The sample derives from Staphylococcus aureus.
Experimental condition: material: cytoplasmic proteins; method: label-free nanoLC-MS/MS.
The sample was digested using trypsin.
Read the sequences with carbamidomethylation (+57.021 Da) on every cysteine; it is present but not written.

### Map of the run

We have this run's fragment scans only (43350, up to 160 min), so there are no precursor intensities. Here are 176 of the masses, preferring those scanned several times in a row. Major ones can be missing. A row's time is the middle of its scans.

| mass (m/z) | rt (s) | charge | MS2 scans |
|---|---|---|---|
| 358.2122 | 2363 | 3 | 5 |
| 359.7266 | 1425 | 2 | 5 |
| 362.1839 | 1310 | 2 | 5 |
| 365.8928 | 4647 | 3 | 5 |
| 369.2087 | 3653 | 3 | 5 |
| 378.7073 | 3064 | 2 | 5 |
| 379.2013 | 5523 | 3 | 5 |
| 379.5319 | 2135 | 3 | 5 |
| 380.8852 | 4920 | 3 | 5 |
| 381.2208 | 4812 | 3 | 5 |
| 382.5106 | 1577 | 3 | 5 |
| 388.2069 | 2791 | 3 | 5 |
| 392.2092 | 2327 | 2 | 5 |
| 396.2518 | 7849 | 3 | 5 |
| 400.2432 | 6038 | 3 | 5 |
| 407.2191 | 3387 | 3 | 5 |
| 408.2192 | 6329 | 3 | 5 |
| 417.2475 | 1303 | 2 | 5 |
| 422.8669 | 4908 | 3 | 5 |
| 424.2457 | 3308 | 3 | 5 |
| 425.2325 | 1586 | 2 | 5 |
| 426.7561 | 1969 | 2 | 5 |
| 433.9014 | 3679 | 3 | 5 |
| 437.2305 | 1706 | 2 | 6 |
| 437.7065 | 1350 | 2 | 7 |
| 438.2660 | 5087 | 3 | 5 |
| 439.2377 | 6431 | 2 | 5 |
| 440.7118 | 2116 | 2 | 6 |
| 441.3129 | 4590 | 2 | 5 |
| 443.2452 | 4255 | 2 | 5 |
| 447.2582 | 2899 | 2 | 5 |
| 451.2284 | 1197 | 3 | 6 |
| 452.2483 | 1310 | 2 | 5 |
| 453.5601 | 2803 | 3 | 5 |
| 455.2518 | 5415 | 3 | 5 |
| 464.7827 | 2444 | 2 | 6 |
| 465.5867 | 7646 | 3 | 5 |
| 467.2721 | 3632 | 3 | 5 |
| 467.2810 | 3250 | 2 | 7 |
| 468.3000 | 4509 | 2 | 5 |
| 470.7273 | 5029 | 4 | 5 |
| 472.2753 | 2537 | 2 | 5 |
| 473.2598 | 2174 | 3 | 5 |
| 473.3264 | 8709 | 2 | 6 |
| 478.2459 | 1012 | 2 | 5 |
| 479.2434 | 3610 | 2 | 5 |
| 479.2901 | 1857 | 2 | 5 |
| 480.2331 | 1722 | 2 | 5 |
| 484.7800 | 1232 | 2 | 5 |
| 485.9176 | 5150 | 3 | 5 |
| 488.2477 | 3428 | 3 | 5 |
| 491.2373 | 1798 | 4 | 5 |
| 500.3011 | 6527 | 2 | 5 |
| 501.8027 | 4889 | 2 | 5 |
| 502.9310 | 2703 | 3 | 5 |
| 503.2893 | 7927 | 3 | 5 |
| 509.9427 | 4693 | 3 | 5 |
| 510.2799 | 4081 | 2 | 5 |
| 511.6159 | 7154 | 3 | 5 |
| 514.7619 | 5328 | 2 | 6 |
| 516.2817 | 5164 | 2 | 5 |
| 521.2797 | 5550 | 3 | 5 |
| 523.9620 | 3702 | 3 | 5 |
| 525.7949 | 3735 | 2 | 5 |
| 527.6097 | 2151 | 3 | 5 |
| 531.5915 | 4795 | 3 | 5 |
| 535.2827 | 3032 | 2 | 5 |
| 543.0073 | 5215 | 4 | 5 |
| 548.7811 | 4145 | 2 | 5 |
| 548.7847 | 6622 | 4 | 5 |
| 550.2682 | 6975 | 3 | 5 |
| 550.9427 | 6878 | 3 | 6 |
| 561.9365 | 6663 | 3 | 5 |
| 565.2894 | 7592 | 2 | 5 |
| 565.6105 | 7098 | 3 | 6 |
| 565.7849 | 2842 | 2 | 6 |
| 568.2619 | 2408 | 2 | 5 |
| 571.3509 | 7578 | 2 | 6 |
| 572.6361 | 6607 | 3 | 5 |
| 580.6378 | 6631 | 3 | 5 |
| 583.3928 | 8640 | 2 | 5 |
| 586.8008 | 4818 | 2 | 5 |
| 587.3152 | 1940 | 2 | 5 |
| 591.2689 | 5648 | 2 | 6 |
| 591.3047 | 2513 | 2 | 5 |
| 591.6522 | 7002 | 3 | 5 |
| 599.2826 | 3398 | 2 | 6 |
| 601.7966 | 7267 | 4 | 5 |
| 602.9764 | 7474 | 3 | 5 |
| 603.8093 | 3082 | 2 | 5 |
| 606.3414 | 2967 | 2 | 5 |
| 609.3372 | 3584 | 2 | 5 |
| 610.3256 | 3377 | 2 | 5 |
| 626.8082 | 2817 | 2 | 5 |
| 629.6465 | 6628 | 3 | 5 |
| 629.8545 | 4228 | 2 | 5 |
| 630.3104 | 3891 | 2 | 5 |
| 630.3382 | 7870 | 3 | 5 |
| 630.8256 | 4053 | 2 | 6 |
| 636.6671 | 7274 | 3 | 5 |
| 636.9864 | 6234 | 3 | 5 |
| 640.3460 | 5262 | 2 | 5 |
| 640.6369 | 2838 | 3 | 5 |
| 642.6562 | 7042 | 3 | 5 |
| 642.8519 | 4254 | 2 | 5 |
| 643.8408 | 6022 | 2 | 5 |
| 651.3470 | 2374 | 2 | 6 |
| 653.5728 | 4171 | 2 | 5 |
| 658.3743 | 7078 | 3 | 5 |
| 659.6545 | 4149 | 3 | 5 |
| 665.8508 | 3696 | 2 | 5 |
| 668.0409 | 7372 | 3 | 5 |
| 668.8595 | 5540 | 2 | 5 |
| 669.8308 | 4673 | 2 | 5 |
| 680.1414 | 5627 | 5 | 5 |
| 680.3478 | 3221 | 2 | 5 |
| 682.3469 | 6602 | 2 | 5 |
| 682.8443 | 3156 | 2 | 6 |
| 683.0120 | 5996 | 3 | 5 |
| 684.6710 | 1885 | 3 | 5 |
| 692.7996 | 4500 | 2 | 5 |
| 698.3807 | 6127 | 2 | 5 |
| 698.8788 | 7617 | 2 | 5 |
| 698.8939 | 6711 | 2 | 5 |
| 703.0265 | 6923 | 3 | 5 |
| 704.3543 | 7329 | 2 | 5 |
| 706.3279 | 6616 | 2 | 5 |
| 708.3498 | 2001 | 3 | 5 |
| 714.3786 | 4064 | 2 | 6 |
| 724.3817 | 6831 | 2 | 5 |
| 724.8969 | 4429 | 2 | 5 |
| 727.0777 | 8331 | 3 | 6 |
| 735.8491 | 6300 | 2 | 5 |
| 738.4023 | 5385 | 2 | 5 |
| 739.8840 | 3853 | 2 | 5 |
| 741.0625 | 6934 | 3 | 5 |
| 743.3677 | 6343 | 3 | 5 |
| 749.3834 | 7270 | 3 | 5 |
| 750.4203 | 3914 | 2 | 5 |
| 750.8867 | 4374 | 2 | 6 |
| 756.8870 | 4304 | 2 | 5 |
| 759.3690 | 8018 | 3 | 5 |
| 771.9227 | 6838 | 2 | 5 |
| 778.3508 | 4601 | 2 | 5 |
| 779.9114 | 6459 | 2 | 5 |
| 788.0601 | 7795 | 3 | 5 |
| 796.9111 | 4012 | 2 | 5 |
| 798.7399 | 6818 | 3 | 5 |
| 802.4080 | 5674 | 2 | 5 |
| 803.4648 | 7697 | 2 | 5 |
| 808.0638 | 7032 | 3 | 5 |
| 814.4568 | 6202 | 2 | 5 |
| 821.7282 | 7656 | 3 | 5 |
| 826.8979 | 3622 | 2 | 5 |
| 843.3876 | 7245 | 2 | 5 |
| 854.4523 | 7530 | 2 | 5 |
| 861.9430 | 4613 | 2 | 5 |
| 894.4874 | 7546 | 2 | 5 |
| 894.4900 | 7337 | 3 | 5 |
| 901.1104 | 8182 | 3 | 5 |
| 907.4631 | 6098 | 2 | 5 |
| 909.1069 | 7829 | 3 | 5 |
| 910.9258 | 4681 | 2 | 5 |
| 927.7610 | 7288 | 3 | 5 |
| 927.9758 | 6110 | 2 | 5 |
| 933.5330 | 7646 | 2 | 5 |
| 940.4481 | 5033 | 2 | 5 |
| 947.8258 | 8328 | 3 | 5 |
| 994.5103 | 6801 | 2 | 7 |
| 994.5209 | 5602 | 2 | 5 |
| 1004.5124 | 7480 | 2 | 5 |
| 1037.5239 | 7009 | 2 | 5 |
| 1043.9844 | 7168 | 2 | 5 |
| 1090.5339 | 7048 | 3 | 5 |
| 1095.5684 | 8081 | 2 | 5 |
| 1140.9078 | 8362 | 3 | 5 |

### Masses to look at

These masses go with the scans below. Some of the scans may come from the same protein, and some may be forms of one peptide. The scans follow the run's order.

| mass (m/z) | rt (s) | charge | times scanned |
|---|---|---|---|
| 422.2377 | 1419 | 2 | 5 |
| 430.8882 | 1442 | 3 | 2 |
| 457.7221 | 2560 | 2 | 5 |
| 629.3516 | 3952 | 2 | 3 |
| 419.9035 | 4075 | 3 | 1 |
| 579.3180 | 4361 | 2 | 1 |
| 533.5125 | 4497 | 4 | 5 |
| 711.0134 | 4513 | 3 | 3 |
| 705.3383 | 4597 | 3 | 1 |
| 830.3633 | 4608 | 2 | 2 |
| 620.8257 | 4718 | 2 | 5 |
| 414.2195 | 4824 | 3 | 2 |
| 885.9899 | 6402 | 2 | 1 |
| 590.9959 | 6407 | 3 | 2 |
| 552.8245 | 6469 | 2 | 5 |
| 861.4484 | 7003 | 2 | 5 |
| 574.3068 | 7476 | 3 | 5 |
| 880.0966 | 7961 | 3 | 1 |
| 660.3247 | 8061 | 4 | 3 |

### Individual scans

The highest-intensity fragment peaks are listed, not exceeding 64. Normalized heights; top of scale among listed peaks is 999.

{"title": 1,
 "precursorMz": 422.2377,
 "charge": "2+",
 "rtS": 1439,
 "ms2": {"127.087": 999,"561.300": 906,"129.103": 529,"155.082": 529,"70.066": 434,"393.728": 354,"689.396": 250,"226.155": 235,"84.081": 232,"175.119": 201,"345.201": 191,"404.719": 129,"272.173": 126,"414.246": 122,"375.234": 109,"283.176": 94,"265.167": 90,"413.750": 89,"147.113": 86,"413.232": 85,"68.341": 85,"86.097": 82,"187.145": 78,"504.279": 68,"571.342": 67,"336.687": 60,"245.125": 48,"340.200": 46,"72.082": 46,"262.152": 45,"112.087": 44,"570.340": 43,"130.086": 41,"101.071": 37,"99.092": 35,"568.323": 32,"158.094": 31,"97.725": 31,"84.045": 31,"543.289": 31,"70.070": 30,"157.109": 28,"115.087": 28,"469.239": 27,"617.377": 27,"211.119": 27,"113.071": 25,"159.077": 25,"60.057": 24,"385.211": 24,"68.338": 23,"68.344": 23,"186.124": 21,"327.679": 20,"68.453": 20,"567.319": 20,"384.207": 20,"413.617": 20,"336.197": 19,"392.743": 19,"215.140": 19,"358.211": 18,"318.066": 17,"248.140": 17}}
Candidate: GPKGELSR
Posterior probability: 0.99
From: Large ribosomal subunit protein uL6 (rplF, Q99S36)
Peak annotations: [(127.087, "a2"), (561.300, "y5"), (155.082, "b2"), (70.066, "immonium P"), (393.728, "y7 2+"), (689.396, "y6"), (226.155, "int. PK"), (84.081, "immonium K-NH3"), (175.119, "y1"), (345.201, "y6 2+"), (375.234, "y3"), (283.176, "b3"), (265.167, "b3-H2O"), (413.232, "precursor-H2O 2+"), (86.097, "immonium L/I"), (504.279, "y4"), (336.687, "y6-NH3 2+"), (245.125, "y2-NH3"), (340.200, "b4"), (262.152, "y2"), (112.087, "immonium R-NH3"), (158.094, "y1-NH3"), (84.045, "immonium E-H2O"), (543.289, "y5-H2O"), (157.109, "y1-H2O"), (469.239, "b5"), (385.211, "y7-NH3 2+"), (186.124, "int. KG"), (336.197, "y6-H2O 2+"), (358.211, "y3-NH3")]

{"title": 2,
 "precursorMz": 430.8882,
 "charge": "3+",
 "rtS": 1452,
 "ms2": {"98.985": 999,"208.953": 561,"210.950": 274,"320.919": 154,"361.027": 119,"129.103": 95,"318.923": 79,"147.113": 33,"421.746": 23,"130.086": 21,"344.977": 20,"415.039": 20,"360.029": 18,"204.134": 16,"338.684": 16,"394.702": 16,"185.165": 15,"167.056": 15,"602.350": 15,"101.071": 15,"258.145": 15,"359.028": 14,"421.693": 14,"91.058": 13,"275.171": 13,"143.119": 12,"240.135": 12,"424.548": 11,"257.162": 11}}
Candidate: no reliable match

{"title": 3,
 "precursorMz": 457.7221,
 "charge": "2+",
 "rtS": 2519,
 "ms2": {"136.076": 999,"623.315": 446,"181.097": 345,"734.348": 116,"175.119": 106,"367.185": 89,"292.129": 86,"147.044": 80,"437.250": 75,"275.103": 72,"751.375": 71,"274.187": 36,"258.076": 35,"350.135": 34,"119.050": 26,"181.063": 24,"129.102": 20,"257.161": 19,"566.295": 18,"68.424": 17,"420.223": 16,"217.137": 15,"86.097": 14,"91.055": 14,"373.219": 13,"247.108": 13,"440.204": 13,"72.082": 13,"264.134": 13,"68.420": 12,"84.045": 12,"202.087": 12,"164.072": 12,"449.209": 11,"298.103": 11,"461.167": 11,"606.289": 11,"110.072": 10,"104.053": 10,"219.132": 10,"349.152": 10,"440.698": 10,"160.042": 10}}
Candidate: YQGEYVR
Posterior probability: 0.99
From: Large ribosomal subunit protein uL6 (rplF, Q99S36)
Peak annotations: [(136.076, "immonium Y"), (623.315, "y5"), (734.348, "y6-NH3"), (175.119, "y1"), (367.185, "y6-H2O 2+"), (292.129, "b2"), (437.250, "y3"), (275.103, "b2-NH3"), (751.375, "y6"), (274.187, "y2"), (350.135, "int. GEY"), (257.161, "y2-NH3"), (566.295, "y4"), (420.223, "y3-NH3"), (72.082, "immonium V"), (264.134, "a2"), (84.045, "immonium E-H2O"), (449.209, "precursor-NH3 2+"), (461.167, "b4-NH3"), (606.289, "y5-NH3"), (349.152, "b3")]

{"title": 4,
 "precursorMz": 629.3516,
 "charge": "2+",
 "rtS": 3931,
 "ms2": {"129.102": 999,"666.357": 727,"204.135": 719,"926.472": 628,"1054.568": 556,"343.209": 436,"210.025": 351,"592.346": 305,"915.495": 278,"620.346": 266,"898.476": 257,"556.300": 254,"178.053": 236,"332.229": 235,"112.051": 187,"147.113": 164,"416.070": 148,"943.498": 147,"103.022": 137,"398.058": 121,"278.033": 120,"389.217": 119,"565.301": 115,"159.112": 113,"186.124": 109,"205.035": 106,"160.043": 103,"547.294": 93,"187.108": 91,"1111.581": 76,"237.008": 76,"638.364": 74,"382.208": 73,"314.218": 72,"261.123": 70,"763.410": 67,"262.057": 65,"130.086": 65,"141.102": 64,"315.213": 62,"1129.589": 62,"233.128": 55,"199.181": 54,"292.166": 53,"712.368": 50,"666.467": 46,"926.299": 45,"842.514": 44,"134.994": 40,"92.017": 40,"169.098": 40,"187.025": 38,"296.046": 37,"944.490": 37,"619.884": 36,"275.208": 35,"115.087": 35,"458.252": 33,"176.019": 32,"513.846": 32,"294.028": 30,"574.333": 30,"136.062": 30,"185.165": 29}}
Candidate: SVRPPEPYKGK
Posterior probability: 0.99
From: Large ribosomal subunit protein uL6 (rplF, Q99S36)
Peak annotations: [(129.102, "y1-H2O"), (666.357, "b6"), (204.135, "y2"), (926.472, "b8"), (1054.568, "b9"), (343.209, "b3"), (592.346, "y5"), (915.495, "y8"), (620.346, "precursor-H2O 2+"), (898.476, "y8-NH3"), (556.300, "b10 2+"), (332.229, "y3"), (147.113, "y1"), (389.217, "int. PYK"), (159.112, "a2"), (186.124, "y2-H2O"), (547.294, "b10-H2O 2+"), (187.108, "b2"), (1111.581, "b10"), (638.364, "a6"), (382.208, "b7 2+"), (314.218, "y3-H2O"), (261.123, "int. PY"), (763.410, "b7"), (130.086, "y1-NH3"), (315.213, "a3"), (233.128, "int. PY-CO"), (292.166, "int. YK"), (712.368, "int. PPEPYK"), (169.098, "b2-H2O"), (458.252, "y8 2+")]

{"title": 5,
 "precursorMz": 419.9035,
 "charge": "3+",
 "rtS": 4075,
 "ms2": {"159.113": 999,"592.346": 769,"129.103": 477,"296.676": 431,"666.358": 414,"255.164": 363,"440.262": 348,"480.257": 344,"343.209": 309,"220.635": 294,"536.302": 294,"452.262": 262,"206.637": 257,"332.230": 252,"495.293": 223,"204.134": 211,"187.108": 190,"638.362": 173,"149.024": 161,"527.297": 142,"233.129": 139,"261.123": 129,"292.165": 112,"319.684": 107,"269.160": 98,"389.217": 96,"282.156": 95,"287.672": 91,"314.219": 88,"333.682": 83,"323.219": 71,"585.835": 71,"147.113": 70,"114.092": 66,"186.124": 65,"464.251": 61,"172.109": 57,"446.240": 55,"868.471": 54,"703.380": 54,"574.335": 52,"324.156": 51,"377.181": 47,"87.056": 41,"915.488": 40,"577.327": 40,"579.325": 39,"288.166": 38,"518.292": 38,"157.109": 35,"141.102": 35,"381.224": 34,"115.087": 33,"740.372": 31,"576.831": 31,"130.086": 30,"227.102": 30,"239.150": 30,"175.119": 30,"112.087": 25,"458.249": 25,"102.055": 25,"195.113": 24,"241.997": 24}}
Same neutral mass as scan 4, at another charge, but 2 min later. The peaks in common include that scan's b3, b6, y1, y2, y3, y5, y8 and y8 2+.
Candidate: SVRPPEPYKGK
Posterior probability: 0.99
From: Large ribosomal subunit protein uL6 (rplF, Q99S36)
Peak annotations: [(159.113, "a2"), (592.346, "y5"), (129.103, "y1-H2O"), (296.676, "y5 2+"), (666.358, "b6"), (440.262, "b4"), (480.257, "int. RPPE"), (343.209, "b3"), (220.635, "b4 2+"), (536.302, "y9 2+"), (332.230, "y3"), (495.293, "y4"), (204.134, "y2"), (187.108, "b2"), (638.362, "a6"), (527.297, "y9-H2O 2+"), (233.129, "int. PY-CO"), (261.123, "int. PY"), (292.165, "int. YK"), (269.160, "b5 2+"), (389.217, "int. PYK"), (314.219, "y3-H2O"), (333.682, "b6 2+"), (585.835, "y10 2+"), (147.113, "y1"), (186.124, "y2-H2O"), (172.109, "b3 2+"), (446.240, "int. PYKG"), (703.380, "y6-H2O"), (324.156, "int. PPE"), (915.488, "y8"), (577.327, "y10-NH3 2+"), (288.166, "y5-NH3 2+"), (576.831, "y10-H2O 2+"), (130.086, "y1-NH3"), (227.102, "int. PE"), (112.087, "immonium R-NH3"), (458.249, "y8 2+"), (102.055, "immonium E"), (195.113, "int. PP")]

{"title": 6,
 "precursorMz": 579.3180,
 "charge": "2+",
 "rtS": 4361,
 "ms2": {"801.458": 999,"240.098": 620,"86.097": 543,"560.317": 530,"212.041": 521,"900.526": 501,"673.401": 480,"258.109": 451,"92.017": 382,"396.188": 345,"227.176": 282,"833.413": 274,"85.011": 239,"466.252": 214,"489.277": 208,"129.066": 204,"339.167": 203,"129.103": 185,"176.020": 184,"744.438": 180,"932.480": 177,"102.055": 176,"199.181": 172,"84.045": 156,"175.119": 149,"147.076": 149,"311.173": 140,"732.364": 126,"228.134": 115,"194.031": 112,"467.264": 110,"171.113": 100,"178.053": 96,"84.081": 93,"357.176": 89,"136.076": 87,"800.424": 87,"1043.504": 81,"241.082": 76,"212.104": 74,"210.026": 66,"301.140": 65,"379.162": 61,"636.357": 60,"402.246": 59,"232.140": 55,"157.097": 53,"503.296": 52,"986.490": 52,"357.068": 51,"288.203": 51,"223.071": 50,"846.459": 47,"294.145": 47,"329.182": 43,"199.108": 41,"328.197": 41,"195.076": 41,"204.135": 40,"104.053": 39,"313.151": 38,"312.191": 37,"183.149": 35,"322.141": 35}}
Candidate: EQVGALASNIR
Posterior probability: 0.99
From: Large ribosomal subunit protein uL6 (rplF, Q99S36)
Peak annotations: [(801.458, "y8"), (240.098, "b2-H2O"), (86.097, "immonium L/I"), (560.317, "y5"), (900.526, "y9"), (673.401, "y6"), (258.109, "b2"), (396.188, "b4-H2O"), (489.277, "y4"), (129.066, "int. GA"), (339.167, "b3-H2O"), (129.103, "int. VG-CO"), (744.438, "y7"), (102.055, "a1"), (84.045, "immonium E-H2O"), (175.119, "y1"), (228.134, "int. QV"), (357.176, "b3"), (241.082, "b2-NH3"), (402.246, "y3"), (157.097, "int. VG"), (288.203, "y2"), (329.182, "a3"), (328.197, "y6-H2O 2+")]
Probable co-eluting peptide: ILVTGGDSAIGR (2+, m/z 579.83): b2 227.176, y2 232.140, y5 503.296, y8 732.364, y9 833.413, y10 932.480

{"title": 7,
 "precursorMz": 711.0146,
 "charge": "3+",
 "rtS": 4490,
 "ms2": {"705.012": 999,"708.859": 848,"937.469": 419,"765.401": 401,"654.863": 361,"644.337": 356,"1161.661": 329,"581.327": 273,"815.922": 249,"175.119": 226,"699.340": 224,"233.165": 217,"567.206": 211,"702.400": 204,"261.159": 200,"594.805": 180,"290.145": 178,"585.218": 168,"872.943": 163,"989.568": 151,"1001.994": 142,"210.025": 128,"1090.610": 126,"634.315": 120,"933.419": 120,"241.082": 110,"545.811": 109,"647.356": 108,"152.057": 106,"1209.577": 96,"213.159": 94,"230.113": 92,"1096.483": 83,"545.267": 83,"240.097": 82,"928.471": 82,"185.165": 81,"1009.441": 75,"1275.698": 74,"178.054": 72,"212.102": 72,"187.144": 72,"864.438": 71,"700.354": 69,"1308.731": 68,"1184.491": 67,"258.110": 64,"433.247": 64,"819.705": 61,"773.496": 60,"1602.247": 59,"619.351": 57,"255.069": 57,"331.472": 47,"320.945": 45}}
Candidate: QEENTIEVVRPSDSKEDR
Posterior probability: 0.99
From: Large ribosomal subunit protein uL6 (rplF, Q99S36)
Peak annotations: [(705.012, "precursor-H2O 3+"), (708.859, "y12 2+"), (937.469, "y16 2+"), (765.401, "y13 2+"), (644.337, "y11 2+"), (815.922, "y14 2+"), (175.119, "y1"), (594.805, "y10 2+"), (290.145, "y2"), (585.218, "b5-NH3"), (872.943, "y15 2+"), (1001.994, "y17 2+"), (634.315, "y5"), (933.419, "y8"), (241.082, "b2-NH3"), (230.113, "a2"), (545.267, "y9 2+"), (240.097, "b2-H2O"), (928.471, "y16-H2O 2+"), (864.438, "y15-NH3 2+"), (700.354, "y12-NH3 2+"), (258.110, "b2")]

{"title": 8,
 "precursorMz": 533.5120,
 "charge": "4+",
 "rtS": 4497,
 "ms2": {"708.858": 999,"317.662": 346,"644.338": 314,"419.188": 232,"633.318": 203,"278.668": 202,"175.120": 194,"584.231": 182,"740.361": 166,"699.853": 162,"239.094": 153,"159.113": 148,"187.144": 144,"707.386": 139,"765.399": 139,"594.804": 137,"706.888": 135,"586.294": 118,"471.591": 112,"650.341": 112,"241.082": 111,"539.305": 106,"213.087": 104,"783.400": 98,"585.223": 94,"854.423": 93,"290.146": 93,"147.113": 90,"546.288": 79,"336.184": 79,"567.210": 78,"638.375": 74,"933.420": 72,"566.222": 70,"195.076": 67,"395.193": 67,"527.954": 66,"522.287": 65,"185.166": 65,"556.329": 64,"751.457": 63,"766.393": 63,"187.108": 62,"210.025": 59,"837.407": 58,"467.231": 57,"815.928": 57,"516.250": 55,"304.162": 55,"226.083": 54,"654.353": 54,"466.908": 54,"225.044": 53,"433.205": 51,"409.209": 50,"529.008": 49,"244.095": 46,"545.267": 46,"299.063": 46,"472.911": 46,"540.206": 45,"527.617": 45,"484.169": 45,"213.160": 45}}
Same neutral mass as scan 7, in a different charge state and at about the same time. Shared peaks include scan 7's y2, y8, y9 2+, y10 2+, y11 2+, y12 2+, y13 2+ and y14 2+.
Candidate: QEENTIEVVRPSDSKEDR
Posterior probability: 0.99
From: Large ribosomal subunit protein uL6 (rplF, Q99S36)
Peak annotations: [(708.858, "y12 2+"), (317.662, "y5 2+"), (644.338, "y11 2+"), (419.188, "y3"), (175.120, "y1"), (584.231, "b5-H2O"), (740.361, "b13-H2O 2+"), (699.853, "y12-H2O 2+"), (765.399, "y13 2+"), (594.804, "y10 2+"), (586.294, "y10-NH3 2+"), (241.082, "b2-NH3"), (585.223, "b5-NH3"), (290.146, "y2"), (933.420, "y8"), (815.928, "y14 2+"), (226.083, "int. EN-H2O"), (529.008, "precursor-H2O 4+"), (244.095, "int. EN"), (545.267, "y9 2+"), (472.911, "y12 3+"), (484.169, "b4-NH3")]

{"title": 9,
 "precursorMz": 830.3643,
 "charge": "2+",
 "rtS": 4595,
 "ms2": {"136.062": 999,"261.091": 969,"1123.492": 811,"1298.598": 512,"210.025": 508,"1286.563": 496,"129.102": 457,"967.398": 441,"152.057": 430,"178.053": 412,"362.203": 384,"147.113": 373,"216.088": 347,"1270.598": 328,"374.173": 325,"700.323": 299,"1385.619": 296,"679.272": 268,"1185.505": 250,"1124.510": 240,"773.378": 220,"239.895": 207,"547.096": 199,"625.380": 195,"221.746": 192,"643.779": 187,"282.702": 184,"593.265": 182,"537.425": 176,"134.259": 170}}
Candidate: MEIYGVCKECQDK
Posterior probability: 0.99
From: Peroxide-responsive repressor PerR (perR, Q9RQL3)
Peak annotations: [(261.091, "b2"), (1123.492, "y9"), (129.102, "y1-H2O"), (967.398, "y7"), (147.113, "y1"), (374.173, "b3"), (700.323, "y11 2+"), (679.272, "y5"), (643.779, "y10 2+")]

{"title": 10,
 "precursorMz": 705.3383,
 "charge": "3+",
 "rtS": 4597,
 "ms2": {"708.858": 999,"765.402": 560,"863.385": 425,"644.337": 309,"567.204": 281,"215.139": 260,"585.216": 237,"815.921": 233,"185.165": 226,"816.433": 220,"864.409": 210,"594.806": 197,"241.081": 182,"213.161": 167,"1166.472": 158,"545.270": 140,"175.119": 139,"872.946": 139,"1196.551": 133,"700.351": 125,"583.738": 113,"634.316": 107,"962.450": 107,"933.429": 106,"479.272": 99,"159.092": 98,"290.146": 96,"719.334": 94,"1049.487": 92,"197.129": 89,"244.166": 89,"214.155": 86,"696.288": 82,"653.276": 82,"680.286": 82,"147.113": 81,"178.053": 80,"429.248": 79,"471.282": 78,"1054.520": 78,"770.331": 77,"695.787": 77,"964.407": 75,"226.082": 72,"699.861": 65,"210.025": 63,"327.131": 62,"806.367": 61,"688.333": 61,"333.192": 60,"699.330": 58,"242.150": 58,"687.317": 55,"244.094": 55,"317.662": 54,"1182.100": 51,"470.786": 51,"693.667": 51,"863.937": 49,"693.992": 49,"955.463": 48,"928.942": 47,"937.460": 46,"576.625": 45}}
Against scan 8, this peptide measures about 17.03 Da lighter. The peaks in common include scan 8's y5 2+, y8, y9 2+, y10 2+, y11 2+, y12 2+, y13 2+ and y14 2+.
Candidate: [-17.0265]-QEENTIEVVRPSDSKEDR
Posterior probability: 0.99
From: Large ribosomal subunit protein uL6 (rplF, Q99S36)
Peak annotations: [(708.858, "y12 2+"), (765.402, "y13 2+"), (644.337, "y11 2+"), (567.204, "b5-H2O"), (215.139, "int. TI"), (585.216, "b5"), (815.921, "y14 2+"), (594.806, "y10 2+"), (241.081, "b2"), (545.270, "y9 2+"), (175.119, "y1"), (872.946, "y15 2+"), (700.351, "y12-NH3 2+"), (634.316, "y5"), (933.429, "y8"), (290.146, "y2"), (197.129, "int. TI-H2O"), (680.286, "b6-H2O"), (226.082, "int. EN-H2O"), (699.330, "precursor-H2O 3+"), (244.094, "int. EN"), (317.662, "y5 2+"), (863.937, "y15-H2O 2+"), (937.460, "y16 2+")]

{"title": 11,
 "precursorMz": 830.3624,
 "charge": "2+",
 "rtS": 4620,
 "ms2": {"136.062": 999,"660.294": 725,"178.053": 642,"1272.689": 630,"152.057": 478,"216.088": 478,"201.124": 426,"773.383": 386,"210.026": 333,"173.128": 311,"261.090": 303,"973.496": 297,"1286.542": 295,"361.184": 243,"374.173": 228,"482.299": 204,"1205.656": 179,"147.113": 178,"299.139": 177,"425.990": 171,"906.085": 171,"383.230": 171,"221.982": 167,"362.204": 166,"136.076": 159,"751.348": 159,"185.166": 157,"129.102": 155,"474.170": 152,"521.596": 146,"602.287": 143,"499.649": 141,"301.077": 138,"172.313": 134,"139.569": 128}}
Same precursor as scan 9 and at about the same time. Recurring here: that scan's b2, b3 and y1.
Candidate: MEIYGVCKECQDK
Posterior probability: 0.90
From: Peroxide-responsive repressor PerR (perR, Q9RQL3)
Peak annotations: [(261.090, "b2"), (1286.542, "y10"), (374.173, "b3"), (147.113, "y1"), (136.076, "immonium Y"), (129.102, "y1-H2O")]

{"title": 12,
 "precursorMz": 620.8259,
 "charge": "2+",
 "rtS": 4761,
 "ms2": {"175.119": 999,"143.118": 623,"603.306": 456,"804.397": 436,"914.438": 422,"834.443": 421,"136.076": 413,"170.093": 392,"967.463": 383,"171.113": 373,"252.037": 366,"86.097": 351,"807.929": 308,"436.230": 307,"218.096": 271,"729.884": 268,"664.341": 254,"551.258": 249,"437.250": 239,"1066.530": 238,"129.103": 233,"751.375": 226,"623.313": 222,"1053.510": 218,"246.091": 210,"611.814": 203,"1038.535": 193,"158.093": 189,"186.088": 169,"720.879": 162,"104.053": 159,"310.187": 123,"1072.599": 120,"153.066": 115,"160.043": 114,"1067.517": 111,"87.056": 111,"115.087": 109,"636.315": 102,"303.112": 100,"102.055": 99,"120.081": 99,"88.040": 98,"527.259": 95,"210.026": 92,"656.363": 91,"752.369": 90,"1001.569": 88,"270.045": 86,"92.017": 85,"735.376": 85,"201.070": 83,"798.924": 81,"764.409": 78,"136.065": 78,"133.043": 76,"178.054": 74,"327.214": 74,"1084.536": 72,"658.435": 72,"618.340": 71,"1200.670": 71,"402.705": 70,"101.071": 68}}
Relative to scan 3, this peptide measures about 326.21 Da heavier. The peaks in common include scan 3's y1, y3, y5 and y6. Moved by the same mass: scan 3's b2 to 618.340 (b5 here).
Candidate: GIRYQGEYVR
Posterior probability: 0.99
From: Large ribosomal subunit protein uL6 (rplF, Q99S36)
Peak annotations: [(175.119, "y1"), (143.118, "a2"), (804.397, "b7"), (914.438, "y7"), (136.076, "immonium Y"), (967.463, "b8"), (171.113, "b2"), (86.097, "immonium L/I"), (437.250, "y3"), (1066.530, "b9"), (751.375, "y6"), (623.313, "y5"), (1053.510, "y8-NH3"), (611.814, "precursor-H2O 2+"), (1038.535, "a9"), (158.093, "y1-NH3"), (186.088, "int. QG"), (310.187, "b3-NH3"), (102.055, "immonium E"), (527.259, "y8-NH3 2+"), (327.214, "b3"), (618.340, "b5"), (402.705, "b7 2+"), (101.071, "immonium Q")]

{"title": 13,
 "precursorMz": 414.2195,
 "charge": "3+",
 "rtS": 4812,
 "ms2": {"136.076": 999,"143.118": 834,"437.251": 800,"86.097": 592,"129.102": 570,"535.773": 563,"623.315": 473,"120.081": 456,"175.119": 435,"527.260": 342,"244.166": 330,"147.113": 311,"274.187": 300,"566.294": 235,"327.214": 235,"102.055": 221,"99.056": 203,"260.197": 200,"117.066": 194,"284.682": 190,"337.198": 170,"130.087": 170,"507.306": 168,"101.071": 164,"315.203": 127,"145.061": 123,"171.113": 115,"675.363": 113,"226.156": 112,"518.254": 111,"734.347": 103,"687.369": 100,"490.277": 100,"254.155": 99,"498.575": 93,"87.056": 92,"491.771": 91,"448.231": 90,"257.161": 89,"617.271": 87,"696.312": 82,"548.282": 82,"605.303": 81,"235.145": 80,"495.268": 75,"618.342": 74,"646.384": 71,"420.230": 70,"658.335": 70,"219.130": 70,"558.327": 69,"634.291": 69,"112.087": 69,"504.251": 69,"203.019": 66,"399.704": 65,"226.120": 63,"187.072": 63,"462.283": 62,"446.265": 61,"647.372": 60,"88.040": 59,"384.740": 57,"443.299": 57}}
Same neutral mass as scan 12, in a different charge state. Shared peaks include scan 12's b2, b3, b5, y1, y3 and y5.
Candidate: GIRYQGEYVR
Posterior probability: 0.99
From: Large ribosomal subunit protein uL6 (rplF, Q99S36)
Peak annotations: [(136.076, "immonium Y"), (143.118, "a2"), (437.251, "y3"), (86.097, "immonium L/I"), (535.773, "y8 2+"), (623.315, "y5"), (175.119, "y1"), (527.260, "y8-NH3 2+"), (274.187, "y2"), (566.294, "y4"), (327.214, "b3"), (102.055, "immonium E"), (101.071, "immonium Q"), (171.113, "b2"), (675.363, "b6"), (734.347, "y6-NH3"), (490.277, "b4"), (448.231, "int. RYQ"), (257.161, "y2-NH3"), (548.282, "y4-H2O"), (605.303, "y5-H2O"), (618.342, "b5"), (658.335, "b6-NH3"), (219.130, "y3 2+"), (112.087, "immonium R-NH3"), (187.072, "int. GE"), (462.283, "a4")]
Probable co-eluting peptide: GSNDRYFQEDKAPK (4+, m/z 414.45): b2 145.061, y1 147.113, y2 244.166, y3 315.203, y4 443.299, y5 558.327, y6 687.369

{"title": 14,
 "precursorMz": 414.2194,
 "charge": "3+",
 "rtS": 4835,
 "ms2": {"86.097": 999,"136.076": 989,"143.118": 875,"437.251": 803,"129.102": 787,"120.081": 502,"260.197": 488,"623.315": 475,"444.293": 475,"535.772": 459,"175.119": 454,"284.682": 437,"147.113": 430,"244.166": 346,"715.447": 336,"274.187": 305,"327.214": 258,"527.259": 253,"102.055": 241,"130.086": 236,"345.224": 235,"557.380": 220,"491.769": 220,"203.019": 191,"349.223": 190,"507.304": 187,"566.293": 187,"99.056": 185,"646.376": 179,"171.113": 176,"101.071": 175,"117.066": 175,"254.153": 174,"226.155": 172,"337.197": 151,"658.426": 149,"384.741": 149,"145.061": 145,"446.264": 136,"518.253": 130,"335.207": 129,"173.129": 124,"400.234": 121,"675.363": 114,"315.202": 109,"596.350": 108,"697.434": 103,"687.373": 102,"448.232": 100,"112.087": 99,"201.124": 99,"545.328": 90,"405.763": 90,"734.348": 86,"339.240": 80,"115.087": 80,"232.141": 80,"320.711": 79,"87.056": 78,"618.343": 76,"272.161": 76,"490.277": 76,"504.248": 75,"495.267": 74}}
Same precursor as scan 13 and at about the same time. The peaks in common include that scan's b4, b6, y1, y2, y3, y4, y5 and y8 2+.
Candidate: GIRYQGEYVR
Posterior probability: 0.99
From: Large ribosomal subunit protein uL6 (rplF, Q99S36)
Peak annotations: [(86.097, "immonium L/I"), (136.076, "immonium Y"), (143.118, "a2"), (437.251, "y3"), (623.315, "y5"), (535.772, "y8 2+"), (175.119, "y1"), (274.187, "y2"), (327.214, "b3"), (527.259, "y8-NH3 2+"), (102.055, "immonium E"), (566.293, "y4"), (171.113, "b2"), (101.071, "immonium Q"), (675.363, "b6"), (448.232, "int. RYQ"), (112.087, "immonium R-NH3"), (734.348, "y6-NH3"), (490.277, "b4")]
Probable co-eluting peptide: LGTLVLGR (2+, m/z 414.77): y2 232.141, b3 272.161, y3 345.224, y4 444.293, y5 557.380, y6 658.426, y7 715.447

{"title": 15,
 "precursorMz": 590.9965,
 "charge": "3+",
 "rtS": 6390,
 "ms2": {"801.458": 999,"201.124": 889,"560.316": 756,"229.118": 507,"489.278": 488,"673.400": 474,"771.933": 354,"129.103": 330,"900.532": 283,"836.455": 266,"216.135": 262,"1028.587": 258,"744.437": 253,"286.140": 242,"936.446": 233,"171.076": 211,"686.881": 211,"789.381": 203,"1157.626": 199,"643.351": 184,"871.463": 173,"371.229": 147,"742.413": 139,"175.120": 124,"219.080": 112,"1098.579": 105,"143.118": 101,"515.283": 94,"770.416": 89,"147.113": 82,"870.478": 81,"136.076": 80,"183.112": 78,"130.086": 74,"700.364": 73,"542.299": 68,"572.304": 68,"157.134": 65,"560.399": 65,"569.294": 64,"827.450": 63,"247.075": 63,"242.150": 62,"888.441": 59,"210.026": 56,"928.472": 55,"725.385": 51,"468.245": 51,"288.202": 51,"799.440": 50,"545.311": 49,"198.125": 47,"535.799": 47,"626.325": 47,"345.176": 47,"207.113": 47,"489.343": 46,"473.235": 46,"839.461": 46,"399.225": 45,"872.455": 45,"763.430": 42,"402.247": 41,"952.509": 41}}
Relative to scan 6, this peptide measures about 613.35 Da heavier. The peaks in common include scan 6's y2, y3, y4, y5, y6, y7, y8 and y9.
Candidate: VEGISKEQVGALASNIR
Posterior probability: 0.99
From: Large ribosomal subunit protein uL6 (rplF, Q99S36)
Peak annotations: [(801.458, "y8"), (201.124, "a2"), (560.316, "y5"), (229.118, "b2"), (489.278, "y4"), (673.400, "y6"), (771.933, "y15 2+"), (900.532, "y9"), (836.455, "y16 2+"), (216.135, "int. SK"), (1028.587, "y10"), (744.437, "y7"), (286.140, "b3"), (686.881, "y13 2+"), (1157.626, "y11"), (371.229, "a4"), (175.120, "y1"), (1098.579, "b11"), (542.299, "y5-H2O"), (827.450, "y16-H2O 2+"), (242.150, "int. GAL"), (725.385, "b7-H2O"), (468.245, "b5-H2O"), (288.202, "y2"), (198.125, "int. SK-H2O"), (345.176, "int. SKE"), (473.235, "int. SKEQ"), (399.225, "b4"), (402.247, "y3"), (952.509, "b9-H2O")]

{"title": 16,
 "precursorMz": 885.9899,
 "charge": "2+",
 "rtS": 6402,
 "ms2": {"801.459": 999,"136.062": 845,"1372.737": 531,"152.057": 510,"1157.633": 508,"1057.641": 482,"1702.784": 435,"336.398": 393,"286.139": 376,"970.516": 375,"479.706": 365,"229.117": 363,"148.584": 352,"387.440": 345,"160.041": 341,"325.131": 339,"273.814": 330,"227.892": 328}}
Same neutral mass as scan 15, at another charge and at about the same time. The peaks in common include that scan's b2, b3, y8 and y11.
Candidate: VEGISKEQVGALASNIR
Posterior probability: 0.90
From: Large ribosomal subunit protein uL6 (rplF, Q99S36)
Peak annotations: [(801.459, "y8"), (1372.737, "y13"), (1157.633, "y11"), (286.139, "b3"), (970.516, "b9"), (229.117, "b2")]

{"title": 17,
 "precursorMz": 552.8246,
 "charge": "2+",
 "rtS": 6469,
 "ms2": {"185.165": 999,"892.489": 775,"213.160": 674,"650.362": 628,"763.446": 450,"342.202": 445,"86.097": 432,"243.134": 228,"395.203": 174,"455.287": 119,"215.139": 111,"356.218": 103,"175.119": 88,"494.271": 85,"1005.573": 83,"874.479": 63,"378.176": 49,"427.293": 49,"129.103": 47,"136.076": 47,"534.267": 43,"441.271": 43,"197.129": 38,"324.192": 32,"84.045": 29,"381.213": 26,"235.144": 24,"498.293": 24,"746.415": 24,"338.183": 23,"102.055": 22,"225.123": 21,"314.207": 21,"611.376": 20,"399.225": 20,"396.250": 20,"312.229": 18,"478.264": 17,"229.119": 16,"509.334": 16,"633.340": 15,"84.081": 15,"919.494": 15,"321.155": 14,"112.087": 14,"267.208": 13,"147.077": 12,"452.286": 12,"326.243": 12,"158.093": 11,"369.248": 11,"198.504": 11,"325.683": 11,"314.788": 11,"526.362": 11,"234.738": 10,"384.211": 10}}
Candidate: VLELVGVGYR
Posterior probability: 0.99
From: Large ribosomal subunit protein uL6 (rplF, Q99S36)
Peak annotations: [(185.165, "a2"), (892.489, "y8"), (213.160, "b2"), (650.362, "y6"), (763.446, "y7"), (342.202, "b3"), (86.097, "immonium L/I"), (243.134, "int. LE"), (395.203, "y3"), (455.287, "b4"), (215.139, "int. LE-CO"), (356.218, "int. LEL"), (175.119, "y1"), (494.271, "y4"), (1005.573, "y9"), (874.479, "y8-H2O"), (378.176, "y3-NH3"), (427.293, "a4"), (136.076, "immonium Y"), (534.267, "y5-NH3"), (324.192, "b3-H2O"), (84.045, "immonium E-H2O"), (746.415, "y7-NH3"), (338.183, "y2"), (102.055, "immonium E"), (225.123, "int. LE-H2O"), (314.207, "a3"), (611.376, "b6"), (399.225, "int. ELVG"), (633.340, "y6-NH3"), (321.155, "y2-NH3"), (112.087, "immonium R-NH3"), (158.093, "y1-NH3"), (369.248, "int. LVGV"), (325.683, "y6 2+")]

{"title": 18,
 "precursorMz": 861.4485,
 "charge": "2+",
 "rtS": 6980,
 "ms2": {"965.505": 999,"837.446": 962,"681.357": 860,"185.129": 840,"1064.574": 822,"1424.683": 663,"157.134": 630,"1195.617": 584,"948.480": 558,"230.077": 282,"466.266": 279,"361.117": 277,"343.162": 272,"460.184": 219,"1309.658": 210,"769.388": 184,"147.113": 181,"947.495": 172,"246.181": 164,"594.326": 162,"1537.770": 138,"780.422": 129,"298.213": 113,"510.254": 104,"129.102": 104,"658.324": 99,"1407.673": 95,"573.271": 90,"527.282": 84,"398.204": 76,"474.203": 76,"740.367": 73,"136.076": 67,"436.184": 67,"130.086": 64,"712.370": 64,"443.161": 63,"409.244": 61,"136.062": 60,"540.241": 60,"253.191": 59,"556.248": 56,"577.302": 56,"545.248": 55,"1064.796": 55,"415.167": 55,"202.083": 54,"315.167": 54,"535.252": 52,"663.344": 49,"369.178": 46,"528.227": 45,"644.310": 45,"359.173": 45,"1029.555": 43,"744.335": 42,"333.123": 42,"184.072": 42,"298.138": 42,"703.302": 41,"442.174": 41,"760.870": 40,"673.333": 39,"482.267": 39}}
Candidate: ALLN[+0.9840]NMVQGVSQGYVK
Posterior probability: 0.95
From: Large ribosomal subunit protein uL6 (rplF, Q99S36)
Peak annotations: [(965.505, "y9"), (837.446, "y8"), (681.357, "y6"), (185.129, "b2"), (1064.574, "y10"), (1424.683, "y13"), (157.134, "a2"), (1195.617, "y11"), (948.480, "y9-NH3"), (230.077, "int. N[+0.9840]N"), (466.266, "y4"), (361.117, "int. N[+0.9840]NM"), (343.162, "int. LN[+0.9840]N"), (460.184, "int. N[+0.9840]NMV"), (1309.658, "y12"), (769.388, "y14 2+"), (147.113, "y1"), (947.495, "y9-H2O"), (246.181, "y2"), (594.326, "y5"), (1537.770, "y14"), (780.422, "y7"), (298.213, "b3"), (510.254, "b5-NH3"), (129.102, "y1-H2O"), (658.324, "b6"), (527.282, "b5"), (474.203, "int. LN[+0.9840]NM"), (740.367, "b7-NH3"), (136.076, "immonium Y"), (436.184, "int. SQGY"), (130.086, "y1-NH3"), (409.244, "y3"), (577.302, "y5-NH3"), (202.083, "int. N[+0.9840]N-CO"), (315.167, "int. VSQ"), (663.344, "y6-H2O"), (359.173, "int. MVQ"), (760.870, "y14-NH3 2+")]

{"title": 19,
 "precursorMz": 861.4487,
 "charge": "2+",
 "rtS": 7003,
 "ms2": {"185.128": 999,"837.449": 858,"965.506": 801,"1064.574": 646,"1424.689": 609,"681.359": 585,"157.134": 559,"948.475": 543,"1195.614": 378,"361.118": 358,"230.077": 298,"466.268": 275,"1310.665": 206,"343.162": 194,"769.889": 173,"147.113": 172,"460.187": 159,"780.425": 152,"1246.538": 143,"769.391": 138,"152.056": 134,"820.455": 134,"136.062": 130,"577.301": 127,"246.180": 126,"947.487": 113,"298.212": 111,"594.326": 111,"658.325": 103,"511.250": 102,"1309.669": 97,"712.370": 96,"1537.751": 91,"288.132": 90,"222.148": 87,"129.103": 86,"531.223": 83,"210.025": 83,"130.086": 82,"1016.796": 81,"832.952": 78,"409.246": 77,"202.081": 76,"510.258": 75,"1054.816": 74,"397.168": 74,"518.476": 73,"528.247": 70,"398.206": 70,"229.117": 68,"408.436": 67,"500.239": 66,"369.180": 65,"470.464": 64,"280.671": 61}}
The same precursor as scan 18 and at about the same time. A modification may sit on another residue here, which would move the fragments between the two sites. Shared peaks include scan 18's y6, y7, y8, y9, y10, y11, y13 and y14 2+.
Candidate: ALLNN[+0.9840]MVQGVSQGYVK
Posterior probability: 0.55
Not ruled out: ALLN[+0.9840]NMVQGVSQGYVK - 0.45
The doubt is over which residue is modified.
From: Large ribosomal subunit protein uL6 (rplF, Q99S36)
Peak annotations, taking the likeliest candidate: [(185.128, "b2"), (837.449, "y8"), (965.506, "y9"), (1064.574, "y10"), (1424.689, "y13"), (681.359, "y6"), (157.134, "a2"), (948.475, "y9-NH3"), (1195.614, "y11"), (361.118, "int. NN[+0.9840]M"), (230.077, "int. NN[+0.9840]"), (466.268, "y4"), (343.162, "int. LNN[+0.9840]"), (769.889, "y14 2+ iso1"), (147.113, "y1"), (460.187, "int. NN[+0.9840]MV"), (780.425, "y7"), (769.391, "y14 2+"), (577.301, "y5-NH3"), (246.180, "y2"), (947.487, "y9-H2O"), (298.212, "b3"), (594.326, "y5"), (658.325, "b6"), (129.103, "y1-H2O"), (130.086, "y1-NH3"), (409.246, "y3"), (202.081, "int. NN[+0.9840]-CO"), (510.258, "b5-NH3")]

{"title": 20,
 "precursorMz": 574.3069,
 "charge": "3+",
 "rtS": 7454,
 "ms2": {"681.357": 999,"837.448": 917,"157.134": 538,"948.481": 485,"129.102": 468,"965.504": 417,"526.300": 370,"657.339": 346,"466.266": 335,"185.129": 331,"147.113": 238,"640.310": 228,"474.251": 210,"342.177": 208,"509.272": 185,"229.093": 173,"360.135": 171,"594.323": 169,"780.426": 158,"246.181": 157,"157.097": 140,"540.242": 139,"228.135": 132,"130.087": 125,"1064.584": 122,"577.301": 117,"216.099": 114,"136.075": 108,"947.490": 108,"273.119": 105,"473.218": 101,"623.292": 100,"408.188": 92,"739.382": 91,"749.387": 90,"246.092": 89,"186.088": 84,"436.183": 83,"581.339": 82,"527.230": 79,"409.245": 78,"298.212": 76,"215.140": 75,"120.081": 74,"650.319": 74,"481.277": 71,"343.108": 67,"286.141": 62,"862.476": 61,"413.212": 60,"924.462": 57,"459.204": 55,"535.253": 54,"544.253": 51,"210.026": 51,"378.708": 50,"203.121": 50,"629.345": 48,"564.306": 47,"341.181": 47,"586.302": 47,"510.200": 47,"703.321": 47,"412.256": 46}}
Against scan 18, the neutral mass is about 0.98 Da lighter. Shared peaks include scan 18's y3, y4, y5, y6, y7, y8, y9 and y10. Shifted by that mass: scan 18's b5 to 526.300, b6 to 657.339.
Candidate: ALLNNMVQGVSQGYVK
Posterior probability: 0.99
From: Large ribosomal subunit protein uL6 (rplF, Q99S36)
Peak annotations: [(681.357, "y6"), (837.448, "y8"), (157.134, "a2"), (948.481, "y9-NH3"), (129.102, "y1-H2O"), (965.504, "y9"), (526.300, "b5"), (657.339, "b6"), (466.266, "y4"), (185.129, "b2"), (147.113, "y1"), (640.310, "b6-NH3"), (474.251, "y9-H2O 2+"), (342.177, "int. LNN"), (509.272, "b5-NH3"), (229.093, "int. NN"), (360.135, "int. NNM"), (594.323, "y5"), (780.426, "y7"), (246.181, "y2"), (157.097, "int. GV"), (228.135, "int. LN"), (130.087, "y1-NH3"), (1064.584, "y10"), (577.301, "y5-NH3"), (216.099, "int. SQ"), (136.075, "immonium Y"), (947.490, "y9-H2O"), (273.119, "int. SQG"), (473.218, "int. LNNM"), (739.382, "b7-NH3"), (246.092, "int. NM"), (186.088, "int. QG"), (436.183, "int. SQGY"), (409.245, "y3"), (298.212, "b3"), (924.462, "b9-NH3"), (459.204, "int. NNMV"), (629.345, "a6"), (341.181, "y6 2+"), (412.256, "b4")]

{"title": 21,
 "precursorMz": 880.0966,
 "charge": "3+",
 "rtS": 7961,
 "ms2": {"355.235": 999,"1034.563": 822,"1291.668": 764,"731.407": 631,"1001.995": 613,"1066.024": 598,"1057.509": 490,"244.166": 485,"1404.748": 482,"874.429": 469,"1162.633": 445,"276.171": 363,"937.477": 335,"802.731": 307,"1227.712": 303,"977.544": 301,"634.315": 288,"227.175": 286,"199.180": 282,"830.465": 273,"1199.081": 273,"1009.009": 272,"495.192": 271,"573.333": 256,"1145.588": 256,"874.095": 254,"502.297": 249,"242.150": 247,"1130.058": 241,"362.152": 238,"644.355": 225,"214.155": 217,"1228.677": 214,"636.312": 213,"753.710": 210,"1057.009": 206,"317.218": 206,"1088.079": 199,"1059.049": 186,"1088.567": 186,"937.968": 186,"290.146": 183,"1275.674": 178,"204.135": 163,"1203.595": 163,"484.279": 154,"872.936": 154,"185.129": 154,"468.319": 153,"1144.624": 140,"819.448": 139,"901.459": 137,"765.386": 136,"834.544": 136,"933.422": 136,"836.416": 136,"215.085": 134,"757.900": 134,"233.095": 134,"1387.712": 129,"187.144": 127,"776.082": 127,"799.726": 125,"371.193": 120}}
Compared with scan 7, this peptide measures about 507.25 Da heavier. Shared peaks include that scan's y2, y5, y8, y13 2+, y15 2+, y16 2+ and y17 2+.
Candidate: MTFKQEENTIEVVRPSDSKEDR
Posterior probability: 0.90
From: Large ribosomal subunit protein uL6 (rplF, Q99S36)
Peak annotations: [(1001.995, "y17 2+"), (1066.024, "y18 2+"), (1057.509, "y18-NH3 2+"), (874.429, "precursor-NH3 3+"), (937.477, "y16 2+"), (802.731, "y20 3+"), (634.315, "y5"), (874.095, "precursor-H2O 3+"), (1130.058, "y19 2+"), (362.152, "b3-H2O"), (636.312, "b5"), (753.710, "y19 3+"), (1057.009, "y18-H2O 2+"), (290.146, "y2"), (1203.595, "y20 2+"), (872.936, "y15 2+"), (765.386, "y13 2+"), (933.422, "y8"), (836.416, "y21 3+"), (215.085, "b2-H2O"), (233.095, "b2")]

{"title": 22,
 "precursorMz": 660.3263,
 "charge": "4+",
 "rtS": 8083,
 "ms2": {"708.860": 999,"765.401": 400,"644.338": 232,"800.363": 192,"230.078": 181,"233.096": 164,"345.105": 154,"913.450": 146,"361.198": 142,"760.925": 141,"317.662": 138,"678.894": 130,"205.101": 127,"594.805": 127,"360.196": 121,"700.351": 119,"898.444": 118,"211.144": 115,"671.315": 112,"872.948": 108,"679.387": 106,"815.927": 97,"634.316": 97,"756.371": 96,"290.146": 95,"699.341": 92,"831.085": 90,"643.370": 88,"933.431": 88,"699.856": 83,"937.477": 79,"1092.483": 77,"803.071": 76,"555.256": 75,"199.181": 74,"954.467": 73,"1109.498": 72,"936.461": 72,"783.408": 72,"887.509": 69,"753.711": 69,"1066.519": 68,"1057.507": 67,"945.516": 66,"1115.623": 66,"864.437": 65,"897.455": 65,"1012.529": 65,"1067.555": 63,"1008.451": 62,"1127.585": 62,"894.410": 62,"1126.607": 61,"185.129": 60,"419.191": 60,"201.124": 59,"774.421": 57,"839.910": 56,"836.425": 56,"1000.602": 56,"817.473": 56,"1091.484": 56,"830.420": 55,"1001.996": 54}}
Same neutral mass as scan 21, in a different charge state, but 2 min later. Recurring here: scan 21's y5, y8, y13 2+, y15 2+, y16 2+, y17 2+, y19 3+ and y21 3+.
Candidate: MTFKQEENTIEVVRPSDSKEDR
Posterior probability: 0.99
From: Large ribosomal subunit protein uL6 (rplF, Q99S36)
Peak annotations: [(708.860, "y12 2+"), (765.401, "y13 2+"), (644.338, "y11 2+"), (233.096, "b2"), (317.662, "y5 2+"), (205.101, "a2"), (594.805, "y10 2+"), (700.351, "y12-NH3 2+"), (872.948, "y15 2+"), (815.927, "y14 2+"), (634.316, "y5"), (290.146, "y2"), (933.431, "y8"), (699.856, "y12-H2O 2+"), (937.477, "y16 2+"), (555.256, "b9 2+"), (1109.498, "b9"), (753.711, "y19 3+"), (1057.507, "y18-NH3 2+"), (864.437, "y15-NH3 2+"), (1008.451, "b8"), (894.410, "b7"), (419.191, "y3"), (836.425, "y21 3+"), (1091.484, "b9-H2O"), (1001.996, "y17 2+")]

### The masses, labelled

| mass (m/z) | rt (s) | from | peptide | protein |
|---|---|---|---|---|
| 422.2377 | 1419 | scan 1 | GPKGELSR | rplF |
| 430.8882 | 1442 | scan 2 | unknown | - |
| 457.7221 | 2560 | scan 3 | YQGEYVR | rplF |
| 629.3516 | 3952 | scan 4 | SVRPPEPYKGK | rplF |
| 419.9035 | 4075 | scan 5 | SVRPPEPYKGK | rplF |
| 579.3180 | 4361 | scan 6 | EQVGALASNIR | rplF |
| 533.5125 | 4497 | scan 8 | QEENTIEVVRPSDSKEDR | rplF |
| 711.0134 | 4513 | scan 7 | QEENTIEVVRPSDSKEDR | rplF |
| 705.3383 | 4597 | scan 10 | [-17.0265]-QEENTIEVVRPSDSKEDR | rplF |
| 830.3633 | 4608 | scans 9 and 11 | MEIYGVCKECQDK | perR |
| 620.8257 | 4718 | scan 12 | GIRYQGEYVR | rplF |
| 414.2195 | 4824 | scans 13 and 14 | GIRYQGEYVR | rplF |
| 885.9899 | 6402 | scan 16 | VEGISKEQVGALASNIR | rplF |
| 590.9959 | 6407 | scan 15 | VEGISKEQVGALASNIR | rplF |
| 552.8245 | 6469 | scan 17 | VLELVGVGYR | rplF |
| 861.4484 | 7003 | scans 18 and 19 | ALLN[+0.9840]NMVQGVSQGYVK | rplF |
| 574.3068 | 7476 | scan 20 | ALLNNMVQGVSQGYVK | rplF |
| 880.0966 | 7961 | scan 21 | MTFKQEENTIEVVRPSDSKEDR | rplF |
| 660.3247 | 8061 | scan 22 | MTFKQEENTIEVVRPSDSKEDR | rplF |

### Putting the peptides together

- Scans 1, 3, 4, 5, 6, 7, 8, 10, 12, 13, 14, 15, 16, 17, 18, 19, 20, 21 and 22: 10 peptides of Large ribosomal subunit protein uL6 (rplF, Q99S36). These scans cover residues 28-35, 41-62, 70-95 and 133-170 of its 178 residues.